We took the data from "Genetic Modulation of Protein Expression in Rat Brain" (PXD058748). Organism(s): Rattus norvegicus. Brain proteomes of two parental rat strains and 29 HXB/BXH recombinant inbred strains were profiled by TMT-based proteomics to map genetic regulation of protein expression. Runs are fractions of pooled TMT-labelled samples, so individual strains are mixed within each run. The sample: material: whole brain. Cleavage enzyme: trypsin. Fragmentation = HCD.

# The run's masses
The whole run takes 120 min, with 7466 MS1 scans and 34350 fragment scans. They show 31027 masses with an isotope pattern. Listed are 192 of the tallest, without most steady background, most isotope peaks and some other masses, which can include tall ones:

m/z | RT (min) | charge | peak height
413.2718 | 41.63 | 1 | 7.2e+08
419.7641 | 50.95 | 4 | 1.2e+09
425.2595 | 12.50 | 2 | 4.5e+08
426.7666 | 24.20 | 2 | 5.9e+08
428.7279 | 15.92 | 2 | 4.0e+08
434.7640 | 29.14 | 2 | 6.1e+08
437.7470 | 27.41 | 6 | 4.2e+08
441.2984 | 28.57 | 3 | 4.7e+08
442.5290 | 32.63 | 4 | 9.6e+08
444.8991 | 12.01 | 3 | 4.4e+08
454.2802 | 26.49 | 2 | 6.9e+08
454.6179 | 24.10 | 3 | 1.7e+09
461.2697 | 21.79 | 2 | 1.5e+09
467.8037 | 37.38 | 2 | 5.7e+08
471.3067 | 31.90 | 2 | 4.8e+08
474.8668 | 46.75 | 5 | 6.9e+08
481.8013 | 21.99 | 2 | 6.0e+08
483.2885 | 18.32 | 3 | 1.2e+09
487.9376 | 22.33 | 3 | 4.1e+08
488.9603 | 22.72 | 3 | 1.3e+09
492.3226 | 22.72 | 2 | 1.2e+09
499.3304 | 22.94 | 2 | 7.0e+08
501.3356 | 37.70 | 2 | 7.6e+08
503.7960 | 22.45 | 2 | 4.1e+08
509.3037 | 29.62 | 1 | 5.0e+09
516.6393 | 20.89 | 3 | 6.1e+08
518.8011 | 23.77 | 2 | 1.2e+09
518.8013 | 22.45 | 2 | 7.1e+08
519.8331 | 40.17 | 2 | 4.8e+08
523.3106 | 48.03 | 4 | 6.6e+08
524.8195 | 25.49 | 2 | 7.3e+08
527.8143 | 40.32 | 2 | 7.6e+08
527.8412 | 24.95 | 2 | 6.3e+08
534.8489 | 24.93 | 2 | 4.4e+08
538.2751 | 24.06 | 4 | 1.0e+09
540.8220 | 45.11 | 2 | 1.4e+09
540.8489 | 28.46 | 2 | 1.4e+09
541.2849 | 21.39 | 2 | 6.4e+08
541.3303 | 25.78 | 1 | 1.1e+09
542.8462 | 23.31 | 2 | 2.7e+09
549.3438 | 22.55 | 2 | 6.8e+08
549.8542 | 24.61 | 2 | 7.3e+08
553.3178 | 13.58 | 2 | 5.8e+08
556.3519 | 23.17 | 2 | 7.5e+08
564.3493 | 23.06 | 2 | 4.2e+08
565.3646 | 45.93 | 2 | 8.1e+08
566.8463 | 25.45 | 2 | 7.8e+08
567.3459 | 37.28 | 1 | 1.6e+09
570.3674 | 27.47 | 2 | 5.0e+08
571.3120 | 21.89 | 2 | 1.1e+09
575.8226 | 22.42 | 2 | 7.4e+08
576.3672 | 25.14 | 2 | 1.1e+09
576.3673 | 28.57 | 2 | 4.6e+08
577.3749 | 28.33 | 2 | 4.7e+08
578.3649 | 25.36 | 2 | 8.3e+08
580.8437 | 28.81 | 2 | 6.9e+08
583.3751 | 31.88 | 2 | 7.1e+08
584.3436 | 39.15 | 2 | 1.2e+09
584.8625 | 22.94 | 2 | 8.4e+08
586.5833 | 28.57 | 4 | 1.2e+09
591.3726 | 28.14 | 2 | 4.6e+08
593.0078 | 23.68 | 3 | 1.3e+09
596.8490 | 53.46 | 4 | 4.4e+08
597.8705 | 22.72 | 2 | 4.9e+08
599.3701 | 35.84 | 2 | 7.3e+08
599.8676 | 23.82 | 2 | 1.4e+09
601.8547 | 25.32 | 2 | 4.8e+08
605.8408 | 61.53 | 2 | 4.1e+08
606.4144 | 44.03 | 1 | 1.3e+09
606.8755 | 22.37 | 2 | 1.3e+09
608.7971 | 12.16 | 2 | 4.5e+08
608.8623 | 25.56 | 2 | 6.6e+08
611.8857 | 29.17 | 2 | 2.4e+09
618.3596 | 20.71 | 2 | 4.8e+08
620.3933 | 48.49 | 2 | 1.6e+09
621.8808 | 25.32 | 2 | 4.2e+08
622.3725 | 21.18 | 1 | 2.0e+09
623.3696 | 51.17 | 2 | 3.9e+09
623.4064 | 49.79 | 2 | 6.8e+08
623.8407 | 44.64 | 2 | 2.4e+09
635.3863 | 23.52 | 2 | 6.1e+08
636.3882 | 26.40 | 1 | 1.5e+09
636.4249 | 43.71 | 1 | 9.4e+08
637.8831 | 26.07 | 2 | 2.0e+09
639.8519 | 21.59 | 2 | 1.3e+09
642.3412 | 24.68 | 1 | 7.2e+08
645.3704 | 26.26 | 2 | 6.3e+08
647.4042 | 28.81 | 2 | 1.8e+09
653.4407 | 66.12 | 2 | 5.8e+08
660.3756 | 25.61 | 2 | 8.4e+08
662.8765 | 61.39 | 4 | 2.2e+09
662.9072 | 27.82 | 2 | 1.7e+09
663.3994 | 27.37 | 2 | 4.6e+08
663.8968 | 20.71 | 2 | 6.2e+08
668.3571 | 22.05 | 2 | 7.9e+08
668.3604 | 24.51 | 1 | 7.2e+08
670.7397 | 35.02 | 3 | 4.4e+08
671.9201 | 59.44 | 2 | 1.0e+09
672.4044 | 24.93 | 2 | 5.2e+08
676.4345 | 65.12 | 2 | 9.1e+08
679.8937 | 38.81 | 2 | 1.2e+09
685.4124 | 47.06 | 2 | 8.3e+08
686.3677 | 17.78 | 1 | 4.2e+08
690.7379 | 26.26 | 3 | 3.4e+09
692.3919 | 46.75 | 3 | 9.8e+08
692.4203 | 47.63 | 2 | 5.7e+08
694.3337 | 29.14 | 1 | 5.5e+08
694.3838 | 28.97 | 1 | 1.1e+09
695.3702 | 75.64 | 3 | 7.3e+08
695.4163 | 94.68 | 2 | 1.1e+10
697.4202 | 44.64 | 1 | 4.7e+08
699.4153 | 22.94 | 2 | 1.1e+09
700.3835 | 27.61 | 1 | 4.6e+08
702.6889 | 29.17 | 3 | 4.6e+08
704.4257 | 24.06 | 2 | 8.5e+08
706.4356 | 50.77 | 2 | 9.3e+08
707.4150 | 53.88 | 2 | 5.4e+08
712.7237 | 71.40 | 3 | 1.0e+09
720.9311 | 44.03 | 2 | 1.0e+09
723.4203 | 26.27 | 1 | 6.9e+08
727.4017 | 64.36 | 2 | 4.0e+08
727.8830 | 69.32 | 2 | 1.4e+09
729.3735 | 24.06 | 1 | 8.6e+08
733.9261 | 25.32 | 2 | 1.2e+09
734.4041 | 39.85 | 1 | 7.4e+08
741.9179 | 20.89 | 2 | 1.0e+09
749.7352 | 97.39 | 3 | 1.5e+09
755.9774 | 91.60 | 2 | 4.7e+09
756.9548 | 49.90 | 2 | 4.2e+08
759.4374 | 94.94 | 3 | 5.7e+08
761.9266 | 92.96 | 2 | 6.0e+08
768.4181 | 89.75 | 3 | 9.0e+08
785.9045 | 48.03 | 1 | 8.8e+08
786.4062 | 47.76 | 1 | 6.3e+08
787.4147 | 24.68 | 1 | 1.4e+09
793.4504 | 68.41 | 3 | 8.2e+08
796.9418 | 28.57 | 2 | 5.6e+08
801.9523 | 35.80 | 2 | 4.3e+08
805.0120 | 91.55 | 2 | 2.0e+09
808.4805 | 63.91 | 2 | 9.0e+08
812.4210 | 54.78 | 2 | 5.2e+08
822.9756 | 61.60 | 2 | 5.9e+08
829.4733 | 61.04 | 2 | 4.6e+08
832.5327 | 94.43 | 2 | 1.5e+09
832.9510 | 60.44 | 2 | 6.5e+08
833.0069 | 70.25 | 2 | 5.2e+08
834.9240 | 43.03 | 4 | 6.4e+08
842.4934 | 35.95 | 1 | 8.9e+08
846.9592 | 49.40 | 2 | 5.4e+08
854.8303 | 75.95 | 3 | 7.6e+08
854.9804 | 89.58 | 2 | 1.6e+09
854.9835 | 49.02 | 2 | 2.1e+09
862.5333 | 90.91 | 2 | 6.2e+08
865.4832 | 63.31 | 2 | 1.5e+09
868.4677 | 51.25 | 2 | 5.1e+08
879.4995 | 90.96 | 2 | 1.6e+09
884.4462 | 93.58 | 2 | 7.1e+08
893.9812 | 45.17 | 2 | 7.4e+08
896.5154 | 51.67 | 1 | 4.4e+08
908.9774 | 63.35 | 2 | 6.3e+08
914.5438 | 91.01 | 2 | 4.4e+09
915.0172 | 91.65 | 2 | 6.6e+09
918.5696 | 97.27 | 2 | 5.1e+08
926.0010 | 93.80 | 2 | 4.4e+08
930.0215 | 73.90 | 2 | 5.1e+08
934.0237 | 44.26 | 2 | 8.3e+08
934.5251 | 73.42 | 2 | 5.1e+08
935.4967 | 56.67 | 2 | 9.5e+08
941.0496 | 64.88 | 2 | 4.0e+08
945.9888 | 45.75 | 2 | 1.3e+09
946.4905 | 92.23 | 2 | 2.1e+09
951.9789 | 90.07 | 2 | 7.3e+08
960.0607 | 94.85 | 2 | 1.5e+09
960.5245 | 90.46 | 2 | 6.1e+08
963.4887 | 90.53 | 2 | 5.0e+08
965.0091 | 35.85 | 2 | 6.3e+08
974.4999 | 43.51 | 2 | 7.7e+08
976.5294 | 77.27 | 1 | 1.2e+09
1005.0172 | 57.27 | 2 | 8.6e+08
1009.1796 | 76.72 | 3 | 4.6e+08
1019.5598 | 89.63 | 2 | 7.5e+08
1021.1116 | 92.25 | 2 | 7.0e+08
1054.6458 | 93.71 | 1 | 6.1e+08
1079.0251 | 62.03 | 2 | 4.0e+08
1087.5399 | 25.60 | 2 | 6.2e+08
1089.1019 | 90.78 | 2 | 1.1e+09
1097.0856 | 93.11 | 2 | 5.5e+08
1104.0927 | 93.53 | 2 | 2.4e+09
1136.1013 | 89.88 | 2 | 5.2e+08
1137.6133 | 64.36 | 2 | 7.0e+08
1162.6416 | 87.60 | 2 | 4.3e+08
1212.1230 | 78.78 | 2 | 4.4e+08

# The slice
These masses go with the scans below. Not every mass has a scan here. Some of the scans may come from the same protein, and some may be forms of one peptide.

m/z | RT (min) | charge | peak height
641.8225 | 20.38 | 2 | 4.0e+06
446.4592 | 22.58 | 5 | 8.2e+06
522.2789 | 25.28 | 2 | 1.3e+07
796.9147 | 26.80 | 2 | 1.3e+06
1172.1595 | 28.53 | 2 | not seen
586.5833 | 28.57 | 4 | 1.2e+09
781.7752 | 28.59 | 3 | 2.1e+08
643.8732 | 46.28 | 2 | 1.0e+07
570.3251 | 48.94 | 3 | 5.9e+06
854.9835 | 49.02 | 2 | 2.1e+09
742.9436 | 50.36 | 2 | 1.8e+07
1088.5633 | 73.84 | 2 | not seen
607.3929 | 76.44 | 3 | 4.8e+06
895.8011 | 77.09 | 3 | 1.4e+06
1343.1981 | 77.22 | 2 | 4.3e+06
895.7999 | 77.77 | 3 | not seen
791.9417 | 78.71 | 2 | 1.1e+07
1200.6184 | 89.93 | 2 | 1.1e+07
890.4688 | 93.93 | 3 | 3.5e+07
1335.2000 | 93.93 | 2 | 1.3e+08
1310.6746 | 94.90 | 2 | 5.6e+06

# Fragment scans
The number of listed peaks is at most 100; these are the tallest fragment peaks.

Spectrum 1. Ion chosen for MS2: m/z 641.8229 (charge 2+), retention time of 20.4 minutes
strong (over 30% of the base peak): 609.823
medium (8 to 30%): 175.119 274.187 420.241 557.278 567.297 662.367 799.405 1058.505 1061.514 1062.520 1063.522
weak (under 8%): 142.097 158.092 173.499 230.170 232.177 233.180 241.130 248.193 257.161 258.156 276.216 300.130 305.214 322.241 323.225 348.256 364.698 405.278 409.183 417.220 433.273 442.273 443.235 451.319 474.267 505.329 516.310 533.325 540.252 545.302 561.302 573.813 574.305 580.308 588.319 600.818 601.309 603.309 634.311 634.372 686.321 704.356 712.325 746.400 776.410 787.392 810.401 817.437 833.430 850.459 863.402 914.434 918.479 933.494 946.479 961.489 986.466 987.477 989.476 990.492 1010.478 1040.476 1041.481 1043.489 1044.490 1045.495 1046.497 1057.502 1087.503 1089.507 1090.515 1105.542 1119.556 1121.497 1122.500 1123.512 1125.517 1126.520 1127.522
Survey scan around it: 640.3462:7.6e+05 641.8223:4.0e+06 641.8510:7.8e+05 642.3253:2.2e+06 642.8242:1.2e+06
Candidates: {"[+304.2071]-DLENGQM[+15.9949]R": "high"}
Interpreted peaks: 609.823 (precursor-CH4SO++), 799.405 (y7-CH4SO+), 175.119 (y1+), 420.241 (b1+), 557.278 (y5-CH4SO+), 662.367 (b3+), 533.325 (b2+), 305.214 (intact tag), 158.092 (y1-NH3+), 776.410 (b4+), 833.430 (b5+), 961.489 (b6+), 933.494 (a6+), 1090.515 (b7-H2O+), 686.321 (y6-CH4SO+), 443.235 (y4-CH4SO+), 258.156 (y2-CH4SO+), 863.402 (y7+), 505.329 (a2+), 634.372 (a3+)

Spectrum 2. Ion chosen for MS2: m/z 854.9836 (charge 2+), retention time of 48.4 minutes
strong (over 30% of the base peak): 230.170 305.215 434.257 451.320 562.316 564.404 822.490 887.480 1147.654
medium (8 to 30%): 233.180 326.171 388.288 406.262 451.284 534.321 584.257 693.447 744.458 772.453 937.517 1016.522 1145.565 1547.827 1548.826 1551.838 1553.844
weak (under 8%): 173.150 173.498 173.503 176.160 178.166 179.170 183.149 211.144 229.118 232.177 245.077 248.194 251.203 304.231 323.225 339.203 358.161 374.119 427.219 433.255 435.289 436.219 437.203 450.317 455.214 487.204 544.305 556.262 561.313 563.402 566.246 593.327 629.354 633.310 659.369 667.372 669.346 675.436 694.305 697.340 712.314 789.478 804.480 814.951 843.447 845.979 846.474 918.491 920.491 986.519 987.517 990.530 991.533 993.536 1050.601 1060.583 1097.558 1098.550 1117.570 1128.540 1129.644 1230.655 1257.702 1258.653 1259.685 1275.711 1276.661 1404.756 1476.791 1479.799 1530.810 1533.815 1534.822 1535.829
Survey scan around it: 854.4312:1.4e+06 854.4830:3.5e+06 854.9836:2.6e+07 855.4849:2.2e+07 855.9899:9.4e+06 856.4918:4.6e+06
Candidates: {"[+304.2071]-EQPLDEELK[+304.2071]": "very high"}
Interpreted peaks: 434.257 (b1+), 562.316 (b2+), 451.320 (y1+), 1147.654 (y7+), 887.480 (b5+), 564.404 (y2+), 822.490 (y4+), 305.215 (intact tag), 534.321 (a2+), 1145.565 (b7+), 406.262 (a1+), 937.517 (y5+), 693.447 (y3+), 1016.522 (b6+), 772.453 (b4+), 326.171 (int. PLD), 744.458 (a4+), 584.257 (int. PLDEE), 804.480 (y4-H2O+), 1258.653 (b8+), 659.369 (b3+), 374.119 (int. DEE), 1117.570 (a7+), 697.340 (int. PLDEEL), 846.474 (precursor-NH3++), 1257.702 (y8-H2O+), 455.214 (int. PLDE), 1050.601 (y6+), 675.436 (y3-H2O+), 1275.711 (y8+), 183.149 (int. PL-CO), 845.979 (precursor-H2O++), 1129.644 (y7-H2O+), 245.077 (int. DE), 629.354 (y8-H2O++), 487.204 (int. LDEE), 1230.655 (a8+), 358.161 (int. LDE), 339.203 (int. QPL), 920.491 (y5-NH3+), 229.118 (int. LD), 1128.540 (b7-NH3+), 211.144 (int. PL), 544.305 (b2-H2O+)

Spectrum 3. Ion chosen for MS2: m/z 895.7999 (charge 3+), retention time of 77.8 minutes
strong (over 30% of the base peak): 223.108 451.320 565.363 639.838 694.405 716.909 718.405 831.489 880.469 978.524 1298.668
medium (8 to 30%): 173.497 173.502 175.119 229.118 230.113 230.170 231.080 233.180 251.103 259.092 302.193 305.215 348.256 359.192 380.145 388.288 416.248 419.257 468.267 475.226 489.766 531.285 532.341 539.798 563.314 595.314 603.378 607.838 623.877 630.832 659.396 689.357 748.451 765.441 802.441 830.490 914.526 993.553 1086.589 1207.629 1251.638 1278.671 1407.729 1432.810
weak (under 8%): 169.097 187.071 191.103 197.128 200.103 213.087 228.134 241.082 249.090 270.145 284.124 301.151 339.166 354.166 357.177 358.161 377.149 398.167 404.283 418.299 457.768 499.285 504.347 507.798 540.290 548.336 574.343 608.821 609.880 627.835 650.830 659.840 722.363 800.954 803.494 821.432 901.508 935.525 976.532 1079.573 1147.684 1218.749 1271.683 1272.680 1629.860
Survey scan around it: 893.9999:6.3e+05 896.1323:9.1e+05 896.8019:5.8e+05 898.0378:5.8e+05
Candidates: {"[+304.2071]-NIADLM[+15.9949]TQAGVEELDAENK[+304.2071]": "very high"}
Interpreted peaks: 718.405 (b4+), 831.489 (b5+), 451.320 (y1+), 565.363 (y2+), 694.405 (y3+), 978.524 (b6+), 880.469 (y5+), 305.215 (intact tag), 765.441 (y4+), 603.378 (b3+), 532.341 (b2+), 419.257 (b1+), 914.526 (b6-CH4SO+), 993.553 (y6+), 1251.638 (y8+), 1207.629 (b8+), 1407.729 (y10+), 1278.671 (b9+), 1079.573 (b7+), 228.134 (int. AGV), 301.151 (int. TQA), 548.336 (y2-NH3+), 377.149 (int. M[+15.9949]TQ), 803.494 (a5+), 1272.680 (b10-CH4SO+ isotope), 1271.683 (b10-CH4SO+), 357.177 (int. AGVE), 504.347 (a2+), 976.532 (y6-NH3+), 358.161 (int. VEE)

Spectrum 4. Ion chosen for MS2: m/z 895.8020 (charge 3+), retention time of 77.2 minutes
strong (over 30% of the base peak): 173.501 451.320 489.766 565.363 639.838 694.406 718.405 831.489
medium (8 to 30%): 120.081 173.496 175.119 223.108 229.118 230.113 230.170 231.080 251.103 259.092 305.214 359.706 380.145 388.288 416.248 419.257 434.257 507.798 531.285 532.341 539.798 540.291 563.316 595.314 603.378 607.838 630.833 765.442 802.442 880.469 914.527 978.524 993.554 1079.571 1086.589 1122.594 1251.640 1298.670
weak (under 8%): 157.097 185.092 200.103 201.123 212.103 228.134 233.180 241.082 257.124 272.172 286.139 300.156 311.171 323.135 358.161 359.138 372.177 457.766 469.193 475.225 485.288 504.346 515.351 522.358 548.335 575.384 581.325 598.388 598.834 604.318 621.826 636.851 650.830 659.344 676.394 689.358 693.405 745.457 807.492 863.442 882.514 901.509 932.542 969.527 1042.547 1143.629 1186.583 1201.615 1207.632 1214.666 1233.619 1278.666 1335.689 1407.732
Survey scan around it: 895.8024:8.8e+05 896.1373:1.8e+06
The same precursor as scan 3. The peaks in common include scan 3's y1+, y2+, y3+, y4+, y5+, y6+, y8+ and y10+.
Candidates: {"[+304.2071]-NIADLM[+15.9949]TQAGVEELDAENK[+304.2071]": "very high"}
Interpreted peaks: 718.405 (b4+), 831.489 (b5+), 565.363 (y2+), 451.320 (y1+), 694.406 (y3+), 978.524 (b6+), 603.378 (b3+), 880.469 (y5+), 532.341 (b2+), 305.214 (intact tag), 419.257 (b1+), 765.442 (y4+), 993.554 (y6+), 230.113 (int. TQ), 259.092 (int. EE), 229.118 (int. DL), 1079.571 (b7+), 1251.640 (y8+), 1122.594 (y7+), 914.527 (b6-CH4SO+), 1278.666 (b9+), 1407.732 (y10+), 1207.632 (b8+), 212.103 (int. TQ-H2O), 504.346 (a2+), 241.082 (int. EE-H2O), 676.394 (y3-H2O+), 300.156 (int. IAD), 201.123 (int. DL-CO), 157.097 (int. GV), 1233.619 (y8-H2O+), 200.103 (int. QA), 548.335 (y2-NH3+), 575.384 (a3+), 372.177 (int. EEL), 1335.689 (b10+), 863.442 (y5-NH3+), 1214.666 (b9-CH4SO+), 228.134 (int. AGV), 257.124 (int. QAG), 286.139 (int. GVE), 358.161 (int. VEE), 1143.629 (b8-CH4SO+)

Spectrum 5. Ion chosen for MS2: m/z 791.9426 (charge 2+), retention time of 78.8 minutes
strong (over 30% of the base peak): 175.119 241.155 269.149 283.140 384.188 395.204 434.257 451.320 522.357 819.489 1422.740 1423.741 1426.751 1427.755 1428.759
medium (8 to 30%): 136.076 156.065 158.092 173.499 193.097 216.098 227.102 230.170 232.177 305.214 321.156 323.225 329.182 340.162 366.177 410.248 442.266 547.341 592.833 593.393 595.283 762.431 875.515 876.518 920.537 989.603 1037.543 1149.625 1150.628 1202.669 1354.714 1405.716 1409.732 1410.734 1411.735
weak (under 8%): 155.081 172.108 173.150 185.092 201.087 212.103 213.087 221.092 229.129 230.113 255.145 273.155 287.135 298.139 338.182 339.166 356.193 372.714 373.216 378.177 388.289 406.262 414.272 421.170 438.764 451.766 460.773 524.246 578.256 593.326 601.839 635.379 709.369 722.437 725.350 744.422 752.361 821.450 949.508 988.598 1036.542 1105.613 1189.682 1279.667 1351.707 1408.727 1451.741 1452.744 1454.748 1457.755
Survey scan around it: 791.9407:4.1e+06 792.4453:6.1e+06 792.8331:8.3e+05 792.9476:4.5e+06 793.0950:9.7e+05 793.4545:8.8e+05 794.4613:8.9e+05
Candidates: {"[+304.2071]-EISQLIAEGYR": "very high"}
Interpreted peaks: 395.204 (y3+), 175.119 (y1+), 434.257 (b1+), 305.214 (intact tag), 762.431 (b4+), 875.515 (b5+), 595.283 (y5+), 158.092 (y1-NH3+), 547.341 (b2+), 136.076 (imm Y), 321.156 (y2-NH3+), 1149.625 (y10+), 524.246 (y4+), 406.262 (a1+), 378.177 (y3-NH3+), 821.450 (y7+), 1036.542 (y9+), 988.598 (b6+), 949.508 (y8+), 578.256 (y5-NH3+), 338.182 (y2+), 744.422 (b4-H2O+)

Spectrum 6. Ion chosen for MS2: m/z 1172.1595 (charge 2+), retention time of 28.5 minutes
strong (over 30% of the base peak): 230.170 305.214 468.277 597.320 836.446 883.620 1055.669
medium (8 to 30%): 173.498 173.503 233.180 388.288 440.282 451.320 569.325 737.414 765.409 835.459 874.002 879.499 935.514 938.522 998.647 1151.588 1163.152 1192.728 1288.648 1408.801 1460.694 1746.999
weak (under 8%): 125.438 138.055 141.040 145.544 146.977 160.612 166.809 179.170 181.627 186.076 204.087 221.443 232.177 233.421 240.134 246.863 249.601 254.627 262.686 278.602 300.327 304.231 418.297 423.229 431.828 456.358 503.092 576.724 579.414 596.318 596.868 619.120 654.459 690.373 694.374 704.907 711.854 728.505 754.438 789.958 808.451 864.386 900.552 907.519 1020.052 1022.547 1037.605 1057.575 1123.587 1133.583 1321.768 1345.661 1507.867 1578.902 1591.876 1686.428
Candidates: {"[+304.2071]-YEPAAVSEHGDK[+304.2071]K[+304.2071]": "very high"}
Interpreted peaks: 597.320 (b2+), 468.277 (b1+), 883.620 (y2+), 1055.669 (y4+), 836.446 (b5+), 305.214 (intact tag), 440.282 (a1+), 935.514 (b6+), 765.409 (b4+), 874.002 (y11++), 451.320 (y1+), 1192.728 (y5+), 1408.801 (y7+), 569.325 (a2+), 1746.999 (y11+), 737.414 (a4+), 1460.694 (b11+), 1163.152 (precursor-H2O++), 1151.588 (b8+), 1288.648 (b9+), 998.647 (y3+), 938.522 (y12++), 808.451 (a5+), 1022.547 (b7+), 1578.902 (y9+), 704.907 (y7++), 694.374 (b3+), 1133.583 (b8-H2O+), 1507.867 (y8+), 789.958 (y9++), 1345.661 (b10+), 240.134 (int. PAA), 907.519 (a6+), 1321.768 (y6+), 1123.587 (a8+), 754.438 (y8++)

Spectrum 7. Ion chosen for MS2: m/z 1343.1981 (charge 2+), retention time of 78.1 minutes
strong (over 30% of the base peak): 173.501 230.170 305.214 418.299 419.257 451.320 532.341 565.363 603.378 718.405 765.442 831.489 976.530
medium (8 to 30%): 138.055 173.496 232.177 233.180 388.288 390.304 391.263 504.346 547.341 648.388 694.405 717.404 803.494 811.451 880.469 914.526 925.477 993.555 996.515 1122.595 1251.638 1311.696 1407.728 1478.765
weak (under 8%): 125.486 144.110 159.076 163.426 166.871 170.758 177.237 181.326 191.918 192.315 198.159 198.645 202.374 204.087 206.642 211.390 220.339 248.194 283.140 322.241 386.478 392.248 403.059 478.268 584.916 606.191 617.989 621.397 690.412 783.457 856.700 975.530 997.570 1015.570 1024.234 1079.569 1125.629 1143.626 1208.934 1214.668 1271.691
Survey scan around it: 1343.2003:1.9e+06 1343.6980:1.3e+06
The same neutral mass as scan 4, in a different charge state. Shared peaks include scan 4's y2+, y3+, y4+, y5+, y6+, y7+, y8+ and y10+.
Candidates: {"[+304.2071]-NIADLM[+15.9949]TQAGVEELDAENK[+304.2071]": "very high"}
Interpreted peaks: 976.530 (y6-NH3+), 718.405 (b4+), 419.257 (b1+), 765.442 (y4+), 532.341 (b2+), 451.320 (y1+), 305.214 (intact tag), 603.378 (b3+), 831.489 (b5+), 565.363 (y2+), 504.346 (a2+), 880.469 (y5+), 694.405 (y3+), 1407.728 (y10+), 993.555 (y6+), 1122.595 (y7+), 803.494 (a5+), 1478.765 (y11+), 914.526 (b6-CH4SO+), 391.263 (a1+), 1251.638 (y8+), 1143.626 (b8-CH4SO+), 1214.668 (b9-CH4SO+), 1015.570 (b7-CH4SO+), 1079.569 (b7+), 690.412 (a4+), 1271.691 (b10-CH4SO+)

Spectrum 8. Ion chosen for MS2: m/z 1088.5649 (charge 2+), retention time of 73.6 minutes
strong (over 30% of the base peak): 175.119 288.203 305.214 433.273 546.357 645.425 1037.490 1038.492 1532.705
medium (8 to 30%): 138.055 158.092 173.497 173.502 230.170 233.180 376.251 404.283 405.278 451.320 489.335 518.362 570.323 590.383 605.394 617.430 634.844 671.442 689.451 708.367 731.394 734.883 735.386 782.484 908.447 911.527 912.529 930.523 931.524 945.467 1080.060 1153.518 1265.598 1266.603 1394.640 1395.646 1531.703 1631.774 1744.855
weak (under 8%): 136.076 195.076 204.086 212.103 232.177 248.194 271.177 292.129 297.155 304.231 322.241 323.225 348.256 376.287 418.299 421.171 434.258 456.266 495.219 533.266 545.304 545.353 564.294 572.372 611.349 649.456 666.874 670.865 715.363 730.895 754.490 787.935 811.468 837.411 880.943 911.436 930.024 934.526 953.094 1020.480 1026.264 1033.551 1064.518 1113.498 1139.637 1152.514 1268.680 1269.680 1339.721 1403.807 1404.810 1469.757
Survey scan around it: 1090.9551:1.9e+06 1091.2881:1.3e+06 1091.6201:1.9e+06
Candidates: {"[+304.2071]-QLVHELDEAEYQEIR": "very high"}
Interpreted peaks: 433.273 (b1+), 546.357 (b2+), 645.425 (b3+), 305.214 (intact tag), 175.119 (y1+), 288.203 (y2+), 1038.492 (y8+ isotope), 1037.490 (y8+), 708.367 (y5+), 405.278 (a1+), 1266.603 (y10+ isotope), 1395.646 (y11+ isotope), 1531.703 (y12+), 908.447 (y7+), 518.362 (a2+), 1265.598 (y10+), 617.430 (a3+), 912.529 (b5+ isotope), 782.484 (b4+), 1394.640 (y11+), 735.386 (b10++ isotope), 911.527 (b5+), 570.323 (b7++), 1080.060 (precursor-NH3++), 734.883 (b10++), 158.092 (y1-NH3+), 634.844 (b8++), 1139.637 (b7+), 837.411 (y6+), 1152.514 (y9+), 495.219 (int. HELD), 754.490 (a4+), 421.171 (int. EYQ), 136.076 (imm Y), 292.129 (int. YQ), 545.304 (y4+), 1268.680 (b8+), 271.177 (y2-NH3+), 1339.721 (b9+)

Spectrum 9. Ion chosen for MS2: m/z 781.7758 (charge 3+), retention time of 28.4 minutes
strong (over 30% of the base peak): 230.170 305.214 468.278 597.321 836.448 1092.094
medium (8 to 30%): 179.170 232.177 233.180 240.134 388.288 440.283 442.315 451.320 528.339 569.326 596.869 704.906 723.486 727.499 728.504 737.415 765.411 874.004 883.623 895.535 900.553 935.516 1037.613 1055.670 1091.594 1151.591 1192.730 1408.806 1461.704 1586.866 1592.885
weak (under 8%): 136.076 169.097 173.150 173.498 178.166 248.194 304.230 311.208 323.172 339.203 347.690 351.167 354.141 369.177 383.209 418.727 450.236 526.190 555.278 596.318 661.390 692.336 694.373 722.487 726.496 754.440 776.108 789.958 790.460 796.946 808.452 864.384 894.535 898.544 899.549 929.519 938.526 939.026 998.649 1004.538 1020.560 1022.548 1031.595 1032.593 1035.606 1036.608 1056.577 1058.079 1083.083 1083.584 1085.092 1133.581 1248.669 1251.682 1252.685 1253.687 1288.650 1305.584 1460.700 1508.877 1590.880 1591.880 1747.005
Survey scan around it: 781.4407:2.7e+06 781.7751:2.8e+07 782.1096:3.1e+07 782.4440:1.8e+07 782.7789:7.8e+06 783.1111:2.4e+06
Same neutral mass as scan 6, in a different charge state and at about the same time. Recurring here: that scan's y5+, y7+, y7++, y8++, y9++, y11+, y11++ and y12++.
Candidates: {"[+304.2071]-YEPAAVSEHGDK[+304.2071]K[+304.2071]": "very high"}
Interpreted peaks: 597.321 (b2+), 468.278 (b1+), 305.214 (intact tag), 836.448 (b5+), 765.411 (b4+), 874.004 (y11++), 440.283 (a1+), 569.326 (a2+), 451.320 (y1+), 1055.670 (y4+), 883.623 (y2+), 935.516 (b6+), 442.315 (y2++), 596.869 (y5++), 240.134 (int. PAA), 528.339 (y4++), 1192.730 (y5+), 704.906 (y7++), 1151.591 (b8+), 1461.704 (b11+ isotope), 1408.806 (y7+), 737.415 (a4+), 1460.700 (b11+), 1022.548 (b7+), 136.076 (imm Y), 339.203 (int. PAAV), 776.108 (precursor-NH3+++), 790.460 (y9++ isotope), 939.026 (y12++ isotope), 998.649 (y3+), 808.452 (a5+), 169.097 (int. PA), 694.373 (b3+), 754.440 (y8++), 1288.650 (b9+), 938.526 (y12++), 1747.005 (y11+), 1133.581 (b8-H2O+), 929.519 (y12-H2O++), 354.141 (int. SEH), 1004.538 (b7-H2O+), 369.177 (int. EPAA), 661.390 (y6++), 555.278 (int. PAAVSE), 789.958 (y9++)

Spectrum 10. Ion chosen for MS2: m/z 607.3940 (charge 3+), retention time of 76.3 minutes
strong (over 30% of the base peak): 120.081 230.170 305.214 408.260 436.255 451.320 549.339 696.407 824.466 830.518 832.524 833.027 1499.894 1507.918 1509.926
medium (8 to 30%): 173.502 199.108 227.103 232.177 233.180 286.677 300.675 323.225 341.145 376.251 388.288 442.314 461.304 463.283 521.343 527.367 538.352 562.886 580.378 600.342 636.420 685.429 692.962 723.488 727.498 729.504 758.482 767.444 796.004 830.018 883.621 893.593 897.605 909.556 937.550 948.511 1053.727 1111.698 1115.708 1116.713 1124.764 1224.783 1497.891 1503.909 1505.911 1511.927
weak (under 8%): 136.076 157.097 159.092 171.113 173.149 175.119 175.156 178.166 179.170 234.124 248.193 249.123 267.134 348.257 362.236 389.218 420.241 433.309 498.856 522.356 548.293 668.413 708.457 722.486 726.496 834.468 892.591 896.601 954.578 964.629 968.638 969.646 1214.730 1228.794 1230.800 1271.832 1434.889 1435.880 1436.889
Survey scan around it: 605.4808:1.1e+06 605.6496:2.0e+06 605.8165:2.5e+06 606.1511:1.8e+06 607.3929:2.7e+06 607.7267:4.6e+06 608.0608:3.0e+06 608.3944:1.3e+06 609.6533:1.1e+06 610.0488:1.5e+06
Candidates: {"[+304.2071]-MIFAGIK[+304.2071]K[+304.2071]": "very high"}
Interpreted peaks: 436.255 (b1+), 451.320 (y1+), 305.214 (intact tag), 549.339 (b2+), 120.081 (imm F), 696.407 (b3+), 408.260 (a1+), 824.466 (b5+), 767.444 (b4+), 527.367 (y4++), 692.962 (y7++), 636.420 (y6++), 562.886 (y5++), 1053.727 (y4+), 937.550 (b6+), 521.343 (a2+), 1124.764 (y5+), 883.621 (y2+), 442.314 (y2++), 685.429 (b7++), 909.556 (a6+), 433.309 (y1-H2O+), 1271.832 (y6+), 668.413 (a3+), 389.218 (int. IFAG), 498.856 (y3++)

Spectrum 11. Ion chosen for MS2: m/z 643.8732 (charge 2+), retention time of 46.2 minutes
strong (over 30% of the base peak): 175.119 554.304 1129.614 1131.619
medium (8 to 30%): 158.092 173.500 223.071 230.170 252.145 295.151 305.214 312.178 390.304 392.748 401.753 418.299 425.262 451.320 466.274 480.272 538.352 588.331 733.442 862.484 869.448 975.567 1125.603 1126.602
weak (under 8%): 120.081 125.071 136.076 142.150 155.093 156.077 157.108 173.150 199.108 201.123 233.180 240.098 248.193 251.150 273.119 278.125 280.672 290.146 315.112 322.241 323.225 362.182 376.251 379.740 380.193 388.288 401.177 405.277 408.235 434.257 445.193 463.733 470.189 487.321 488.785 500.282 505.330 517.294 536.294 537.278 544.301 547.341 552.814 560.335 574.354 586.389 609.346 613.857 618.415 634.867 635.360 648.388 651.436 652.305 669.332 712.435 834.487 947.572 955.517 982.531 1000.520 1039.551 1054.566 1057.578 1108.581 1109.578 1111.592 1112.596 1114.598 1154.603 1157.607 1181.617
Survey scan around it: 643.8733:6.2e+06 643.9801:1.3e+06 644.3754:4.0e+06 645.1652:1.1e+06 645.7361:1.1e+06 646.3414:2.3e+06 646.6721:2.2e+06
Candidates: {"[+304.2071]-LSLDELHR": "very high"}
Interpreted peaks: 175.119 (y1+), 554.304 (y4+), 425.262 (y3+), 733.442 (b4+), 305.214 (intact tag), 862.484 (b5+), 418.299 (b1+), 975.567 (b6+), 295.151 (y2-NH3+), 158.092 (y1-NH3+), 390.304 (a1+), 312.178 (y2+), 869.448 (y7+), 635.360 (precursor-NH3++), 652.305 (y5-NH3+), 618.415 (b3+), 505.330 (b2+), 537.278 (y4-NH3+), 669.332 (y5+), 834.487 (a5+), 536.294 (y4-H2O+), 408.235 (y3-NH3+), 947.572 (a6+), 380.193 (int. ELH), 634.867 (precursor-H2O++), 362.182 (int. ELH-H2O), 157.108 (y1-H2O+), 487.321 (b2-H2O+), 445.193 (int. SLDE)

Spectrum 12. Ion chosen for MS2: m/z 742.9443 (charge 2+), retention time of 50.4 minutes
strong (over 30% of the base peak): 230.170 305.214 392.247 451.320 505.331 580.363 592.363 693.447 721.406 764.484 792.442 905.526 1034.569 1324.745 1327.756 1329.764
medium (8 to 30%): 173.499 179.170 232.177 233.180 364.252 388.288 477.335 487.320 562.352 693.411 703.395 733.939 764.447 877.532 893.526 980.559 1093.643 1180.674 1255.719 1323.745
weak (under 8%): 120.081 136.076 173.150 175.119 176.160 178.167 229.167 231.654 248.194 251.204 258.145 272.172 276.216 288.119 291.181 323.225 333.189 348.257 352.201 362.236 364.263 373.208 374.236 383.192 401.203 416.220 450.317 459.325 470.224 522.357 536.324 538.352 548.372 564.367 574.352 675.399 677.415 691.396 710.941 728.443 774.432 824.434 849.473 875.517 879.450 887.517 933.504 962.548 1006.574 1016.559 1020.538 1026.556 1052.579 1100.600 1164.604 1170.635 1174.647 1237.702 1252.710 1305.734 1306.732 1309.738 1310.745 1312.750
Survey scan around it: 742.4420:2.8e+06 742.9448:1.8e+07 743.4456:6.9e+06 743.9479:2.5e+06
Candidates: {"[+304.2071]-SLSEAIEK[+304.2071]": "very high"}
Interpreted peaks: 792.442 (b5+), 451.320 (y1+), 392.247 (b1+), 721.406 (b4+), 580.363 (y2+), 905.526 (b6+), 305.214 (intact tag), 1034.569 (b7+), 764.484 (y4+), 505.331 (b2+), 693.447 (y3+), 592.363 (b3+), 980.559 (y6+), 477.335 (a2+), 893.526 (y5+), 364.252 (a1+), 693.411 (a4+), 1093.643 (y7+), 877.532 (a6+), 562.352 (y2-H2O+), 487.320 (b2-H2O+), 764.447 (a5+), 703.395 (b4-H2O+), 733.939 (precursor-H2O++), 288.119 (int. SEA), 374.236 (y4-NH3++), 564.367 (a3+), 574.352 (b3-H2O+), 1006.574 (a7+), 401.203 (int. LSEA), 774.432 (b5-H2O+), 962.548 (y6-H2O+), 1016.559 (b7-H2O+), 875.517 (y5-H2O+), 887.517 (b6-H2O+)

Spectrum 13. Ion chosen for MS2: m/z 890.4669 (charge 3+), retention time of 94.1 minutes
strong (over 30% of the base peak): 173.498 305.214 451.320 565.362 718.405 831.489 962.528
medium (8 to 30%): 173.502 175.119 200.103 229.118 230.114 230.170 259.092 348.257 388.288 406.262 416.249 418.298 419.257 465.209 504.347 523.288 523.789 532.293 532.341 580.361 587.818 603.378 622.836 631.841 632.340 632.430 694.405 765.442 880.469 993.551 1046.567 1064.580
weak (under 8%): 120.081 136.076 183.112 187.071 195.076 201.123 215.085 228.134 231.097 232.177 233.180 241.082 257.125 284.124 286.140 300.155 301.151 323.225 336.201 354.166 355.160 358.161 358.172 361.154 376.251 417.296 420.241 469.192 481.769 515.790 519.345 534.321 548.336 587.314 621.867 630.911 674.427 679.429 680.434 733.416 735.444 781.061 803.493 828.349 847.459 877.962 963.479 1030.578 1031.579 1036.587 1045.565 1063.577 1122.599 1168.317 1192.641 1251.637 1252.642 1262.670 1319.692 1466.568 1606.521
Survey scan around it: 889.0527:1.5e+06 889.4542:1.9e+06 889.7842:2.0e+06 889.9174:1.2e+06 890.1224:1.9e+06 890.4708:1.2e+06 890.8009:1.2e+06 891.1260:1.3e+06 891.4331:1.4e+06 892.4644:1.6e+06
Against scan 3, this peptide measures about 16.00 Da lighter. Shared peaks include scan 3's b5+, y1+, y2+, y3+, y4+, y5+, y6+ and y8+. Moved by the same mass: that scan's b6+ to 962.528, b7+ to 1063.577, b9+ to 1262.670.
Candidates: {"[+304.2071]-NIADLMTQAGVEELDAENK[+304.2071]": "very high"}
Interpreted peaks: 718.405 (b4+), 831.489 (b5+), 451.320 (y1+), 962.528 (b6+), 305.214 (intact tag), 565.362 (y2+), 765.442 (y4+), 532.341 (b2+), 603.378 (b3+), 230.114 (int. TQ), 694.405 (y3+), 880.469 (y5+), 419.257 (b1+), 229.118 (int. DL), 1064.580 (b7+ isotope), 993.551 (y6+), 259.092 (int. EE), 200.103 (int. QA), 504.347 (a2+), 1063.577 (b7+), 548.336 (y2-NH3+), 201.123 (int. DL-CO), 1045.565 (b7-H2O+), 241.082 (int. EE-H2O), 286.140 (int. GVE), 301.151 (int. TQA), 1262.670 (b9+), 1319.692 (b10+), 803.493 (a5+), 358.172 (int. TQAG), 1122.599 (y7+), 361.154 (int. MTQ), 187.071 (int. AD), 358.161 (int. VEE), 1251.637 (y8+), 257.125 (int. QAG), 300.155 (int. IAD), 231.097 (int. EE-CO), 228.134 (int. AGV)

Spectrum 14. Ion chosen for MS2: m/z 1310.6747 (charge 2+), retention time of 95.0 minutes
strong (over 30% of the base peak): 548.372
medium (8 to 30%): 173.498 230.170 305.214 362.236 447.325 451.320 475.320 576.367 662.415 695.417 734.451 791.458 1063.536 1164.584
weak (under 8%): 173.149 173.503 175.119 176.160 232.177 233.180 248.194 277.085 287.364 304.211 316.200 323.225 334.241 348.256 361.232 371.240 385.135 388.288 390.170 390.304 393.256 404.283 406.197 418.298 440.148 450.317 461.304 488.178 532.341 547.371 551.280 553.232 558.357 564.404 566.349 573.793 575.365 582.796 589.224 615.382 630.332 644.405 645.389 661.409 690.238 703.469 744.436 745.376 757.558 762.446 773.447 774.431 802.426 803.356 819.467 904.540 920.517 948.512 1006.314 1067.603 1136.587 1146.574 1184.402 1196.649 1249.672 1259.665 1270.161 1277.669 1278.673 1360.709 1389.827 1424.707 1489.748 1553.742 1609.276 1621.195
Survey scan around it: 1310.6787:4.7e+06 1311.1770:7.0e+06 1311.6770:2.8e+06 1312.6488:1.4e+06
Candidates: {"[+304.2071]-GITWGEDTLM[+15.9949]EYLENPK[+304.2071]": "very high"}
Interpreted peaks: 548.372 (y2+), 362.236 (b1+), 576.367 (b3+), 475.320 (b2+), 451.320 (y1+), 662.415 (y3+), 305.214 (intact tag), 1063.536 (b7+), 447.325 (a2+), 791.458 (y4+), 734.451 (a4+), 1164.584 (b8+), 1278.673 (precursor-CH4SO++), 1277.669 (b9+), 948.512 (b6+), 762.446 (b4+), 819.467 (b5+), 904.540 (y5+), 1067.603 (y6+), 558.357 (b3-H2O+), 744.436 (b4-H2O+), 644.405 (y3-H2O+), 774.431 (y4-NH3+), 645.389 (y3-NH3+), 773.447 (y4-H2O+), 334.241 (a1+), 1360.709 (b10-CH4SO+), 277.085 (int. M[+15.9949]E), 488.178 (int. WGED), 440.148 (int. M[+15.9949]EY), 1424.707 (b10+), 1249.672 (a9+), 1489.748 (b11-CH4SO+), 1259.665 (b9-H2O+), 1196.649 (y7+), 920.517 (a6+), 1146.574 (b8-H2O+), 553.232 (int. LM[+15.9949]EY), 1553.742 (b11+), 406.197 (int. EYL), 1136.587 (a8+), 390.170 (int. LM[+15.9949]E)

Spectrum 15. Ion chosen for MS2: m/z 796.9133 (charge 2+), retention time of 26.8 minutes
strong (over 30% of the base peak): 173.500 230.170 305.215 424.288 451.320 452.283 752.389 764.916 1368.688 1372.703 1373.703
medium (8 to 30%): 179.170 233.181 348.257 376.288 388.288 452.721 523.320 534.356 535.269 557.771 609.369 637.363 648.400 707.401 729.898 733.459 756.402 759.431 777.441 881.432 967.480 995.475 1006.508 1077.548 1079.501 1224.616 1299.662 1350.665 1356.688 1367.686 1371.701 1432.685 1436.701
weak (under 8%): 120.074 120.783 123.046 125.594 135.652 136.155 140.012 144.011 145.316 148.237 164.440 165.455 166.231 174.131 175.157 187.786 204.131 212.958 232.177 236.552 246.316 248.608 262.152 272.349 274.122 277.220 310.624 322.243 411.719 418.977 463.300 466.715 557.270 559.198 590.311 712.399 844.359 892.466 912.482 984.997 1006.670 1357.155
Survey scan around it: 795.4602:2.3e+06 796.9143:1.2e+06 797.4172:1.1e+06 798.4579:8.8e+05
Candidates: {"[+304.2071]-FANDENM[+15.9949]K[+304.2071]": "very high"}
Interpreted peaks: 764.916 (precursor-CH4SO++), 305.215 (intact tag), 452.283 (b1+), 752.389 (b4+), 451.320 (y1+), 424.288 (a1+), 523.320 (b2+), 881.432 (b5+), 1077.548 (y7-CH4SO+), 995.475 (b6+), 777.441 (y4-CH4SO+), 967.480 (a6+), 637.363 (b3+), 1006.508 (y6-CH4SO+), 534.356 (y2-CH4SO+), 648.400 (y3-CH4SO+), 609.369 (a3+), 712.399 (y3+), 892.466 (y5-CH4SO+)

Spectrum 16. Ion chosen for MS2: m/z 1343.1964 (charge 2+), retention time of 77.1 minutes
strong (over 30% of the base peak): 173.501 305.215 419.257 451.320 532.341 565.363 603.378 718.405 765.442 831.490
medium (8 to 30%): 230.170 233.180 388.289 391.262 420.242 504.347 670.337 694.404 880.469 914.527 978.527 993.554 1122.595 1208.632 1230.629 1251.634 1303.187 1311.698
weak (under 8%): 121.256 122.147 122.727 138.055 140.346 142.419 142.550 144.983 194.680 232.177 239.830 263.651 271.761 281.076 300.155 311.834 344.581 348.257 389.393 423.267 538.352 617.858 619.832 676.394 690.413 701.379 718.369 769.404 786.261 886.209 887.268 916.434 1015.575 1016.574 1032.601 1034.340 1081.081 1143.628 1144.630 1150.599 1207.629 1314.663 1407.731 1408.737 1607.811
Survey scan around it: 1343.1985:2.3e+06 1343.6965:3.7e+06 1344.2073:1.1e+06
The same neutral mass as scan 3, at another charge. Recurring here: that scan's y1+, y2+, y3+, y4+, y5+, y6+, y8+ and y10+.
Candidates: {"[+304.2071]-NIADLM[+15.9949]TQAGVEELDAENK[+304.2071]": "very high"}
Interpreted peaks: 718.405 (b4+), 419.257 (b1+), 765.442 (y4+), 451.320 (y1+), 565.363 (y2+), 532.341 (b2+), 831.490 (b5+), 603.378 (b3+), 305.215 (intact tag), 504.347 (a2+), 391.262 (a1+), 914.527 (b6-CH4SO+), 880.469 (y5+), 694.404 (y3+), 1122.595 (y7+), 993.554 (y6+), 978.527 (b6+), 1251.634 (y8+), 701.379 (b4-NH3+), 1408.737 (y10+ isotope), 1016.574 (b7-CH4SO+ isotope), 1407.731 (y10+), 1144.630 (b8-CH4SO+ isotope), 1015.575 (b7-CH4SO+), 300.155 (int. IAD), 1143.628 (b8-CH4SO+), 676.394 (y3-H2O+), 1207.629 (b8+), 690.413 (a4+)

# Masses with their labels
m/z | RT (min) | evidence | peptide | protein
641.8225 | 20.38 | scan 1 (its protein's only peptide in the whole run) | [+304.2071]-DLENGQM[+15.9949]R | Aifm3 (rests on one peptide)
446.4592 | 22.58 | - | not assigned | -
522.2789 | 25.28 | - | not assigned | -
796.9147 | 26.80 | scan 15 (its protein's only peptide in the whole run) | [+304.2071]-FANDENM[+15.9949]K[+304.2071] | Abhd12 (rests on one peptide)
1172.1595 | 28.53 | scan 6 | [+304.2071]-YEPAAVSEHGDK[+304.2071]K[+304.2071] | Atp1a1
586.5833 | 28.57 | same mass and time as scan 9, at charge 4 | [+304.2071]-YEPAAVSEHGDK[+304.2071]K[+304.2071] | Atp1a1
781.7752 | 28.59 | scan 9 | [+304.2071]-YEPAAVSEHGDK[+304.2071]K[+304.2071] | Atp1a1
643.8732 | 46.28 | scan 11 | [+304.2071]-LSLDELHR | Atp1a1
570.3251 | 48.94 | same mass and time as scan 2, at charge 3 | [+304.2071]-EQPLDEELK[+304.2071] | Atp1a1
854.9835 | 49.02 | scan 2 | [+304.2071]-EQPLDEELK[+304.2071] | Atp1a1
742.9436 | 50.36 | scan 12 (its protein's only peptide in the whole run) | [+304.2071]-SLSEAIEK[+304.2071] | Bltp3b (rests on one peptide)
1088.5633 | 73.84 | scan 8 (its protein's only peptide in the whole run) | [+304.2071]-QLVHELDEAEYQEIR | Psme1 (rests on one peptide)
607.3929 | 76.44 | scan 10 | [+304.2071]-MIFAGIK[+304.2071]K[+304.2071] | Cycs (or a close relative)
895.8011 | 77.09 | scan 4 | [+304.2071]-NIADLM[+15.9949]TQAGVEELDAENK[+304.2071] | Hsbp1
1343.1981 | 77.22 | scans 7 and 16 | [+304.2071]-NIADLM[+15.9949]TQAGVEELDAENK[+304.2071] | Hsbp1
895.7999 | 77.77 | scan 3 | [+304.2071]-NIADLM[+15.9949]TQAGVEELDAENK[+304.2071] | Hsbp1
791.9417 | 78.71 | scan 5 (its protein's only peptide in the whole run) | [+304.2071]-EISQLIAEGYR | Swi5 (rests on one peptide)
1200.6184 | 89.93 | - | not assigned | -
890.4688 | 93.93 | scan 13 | [+304.2071]-NIADLMTQAGVEELDAENK[+304.2071] | Hsbp1
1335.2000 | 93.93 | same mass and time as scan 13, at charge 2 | [+304.2071]-NIADLMTQAGVEELDAENK[+304.2071] | Hsbp1
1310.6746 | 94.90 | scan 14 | [+304.2071]-GITWGEDTLM[+15.9949]EYLENPK[+304.2071] | Cycs

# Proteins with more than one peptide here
- Scans 2, 6, 9 and 11: 3 peptides of Sodium/potassium-transporting ATPase subunit alpha-1 (Atp1a1, P06685). These scans cover residues 10-22, 46-53 and 527-535 of its 1023 residues.
- Scans 10 and 14: 2 peptides of Cytochrome c, somatic (Cycs, P62898). These scans cover residues 57-73 and 81-88 of its 105 residues. 1 of the peptides could also come from a close relative.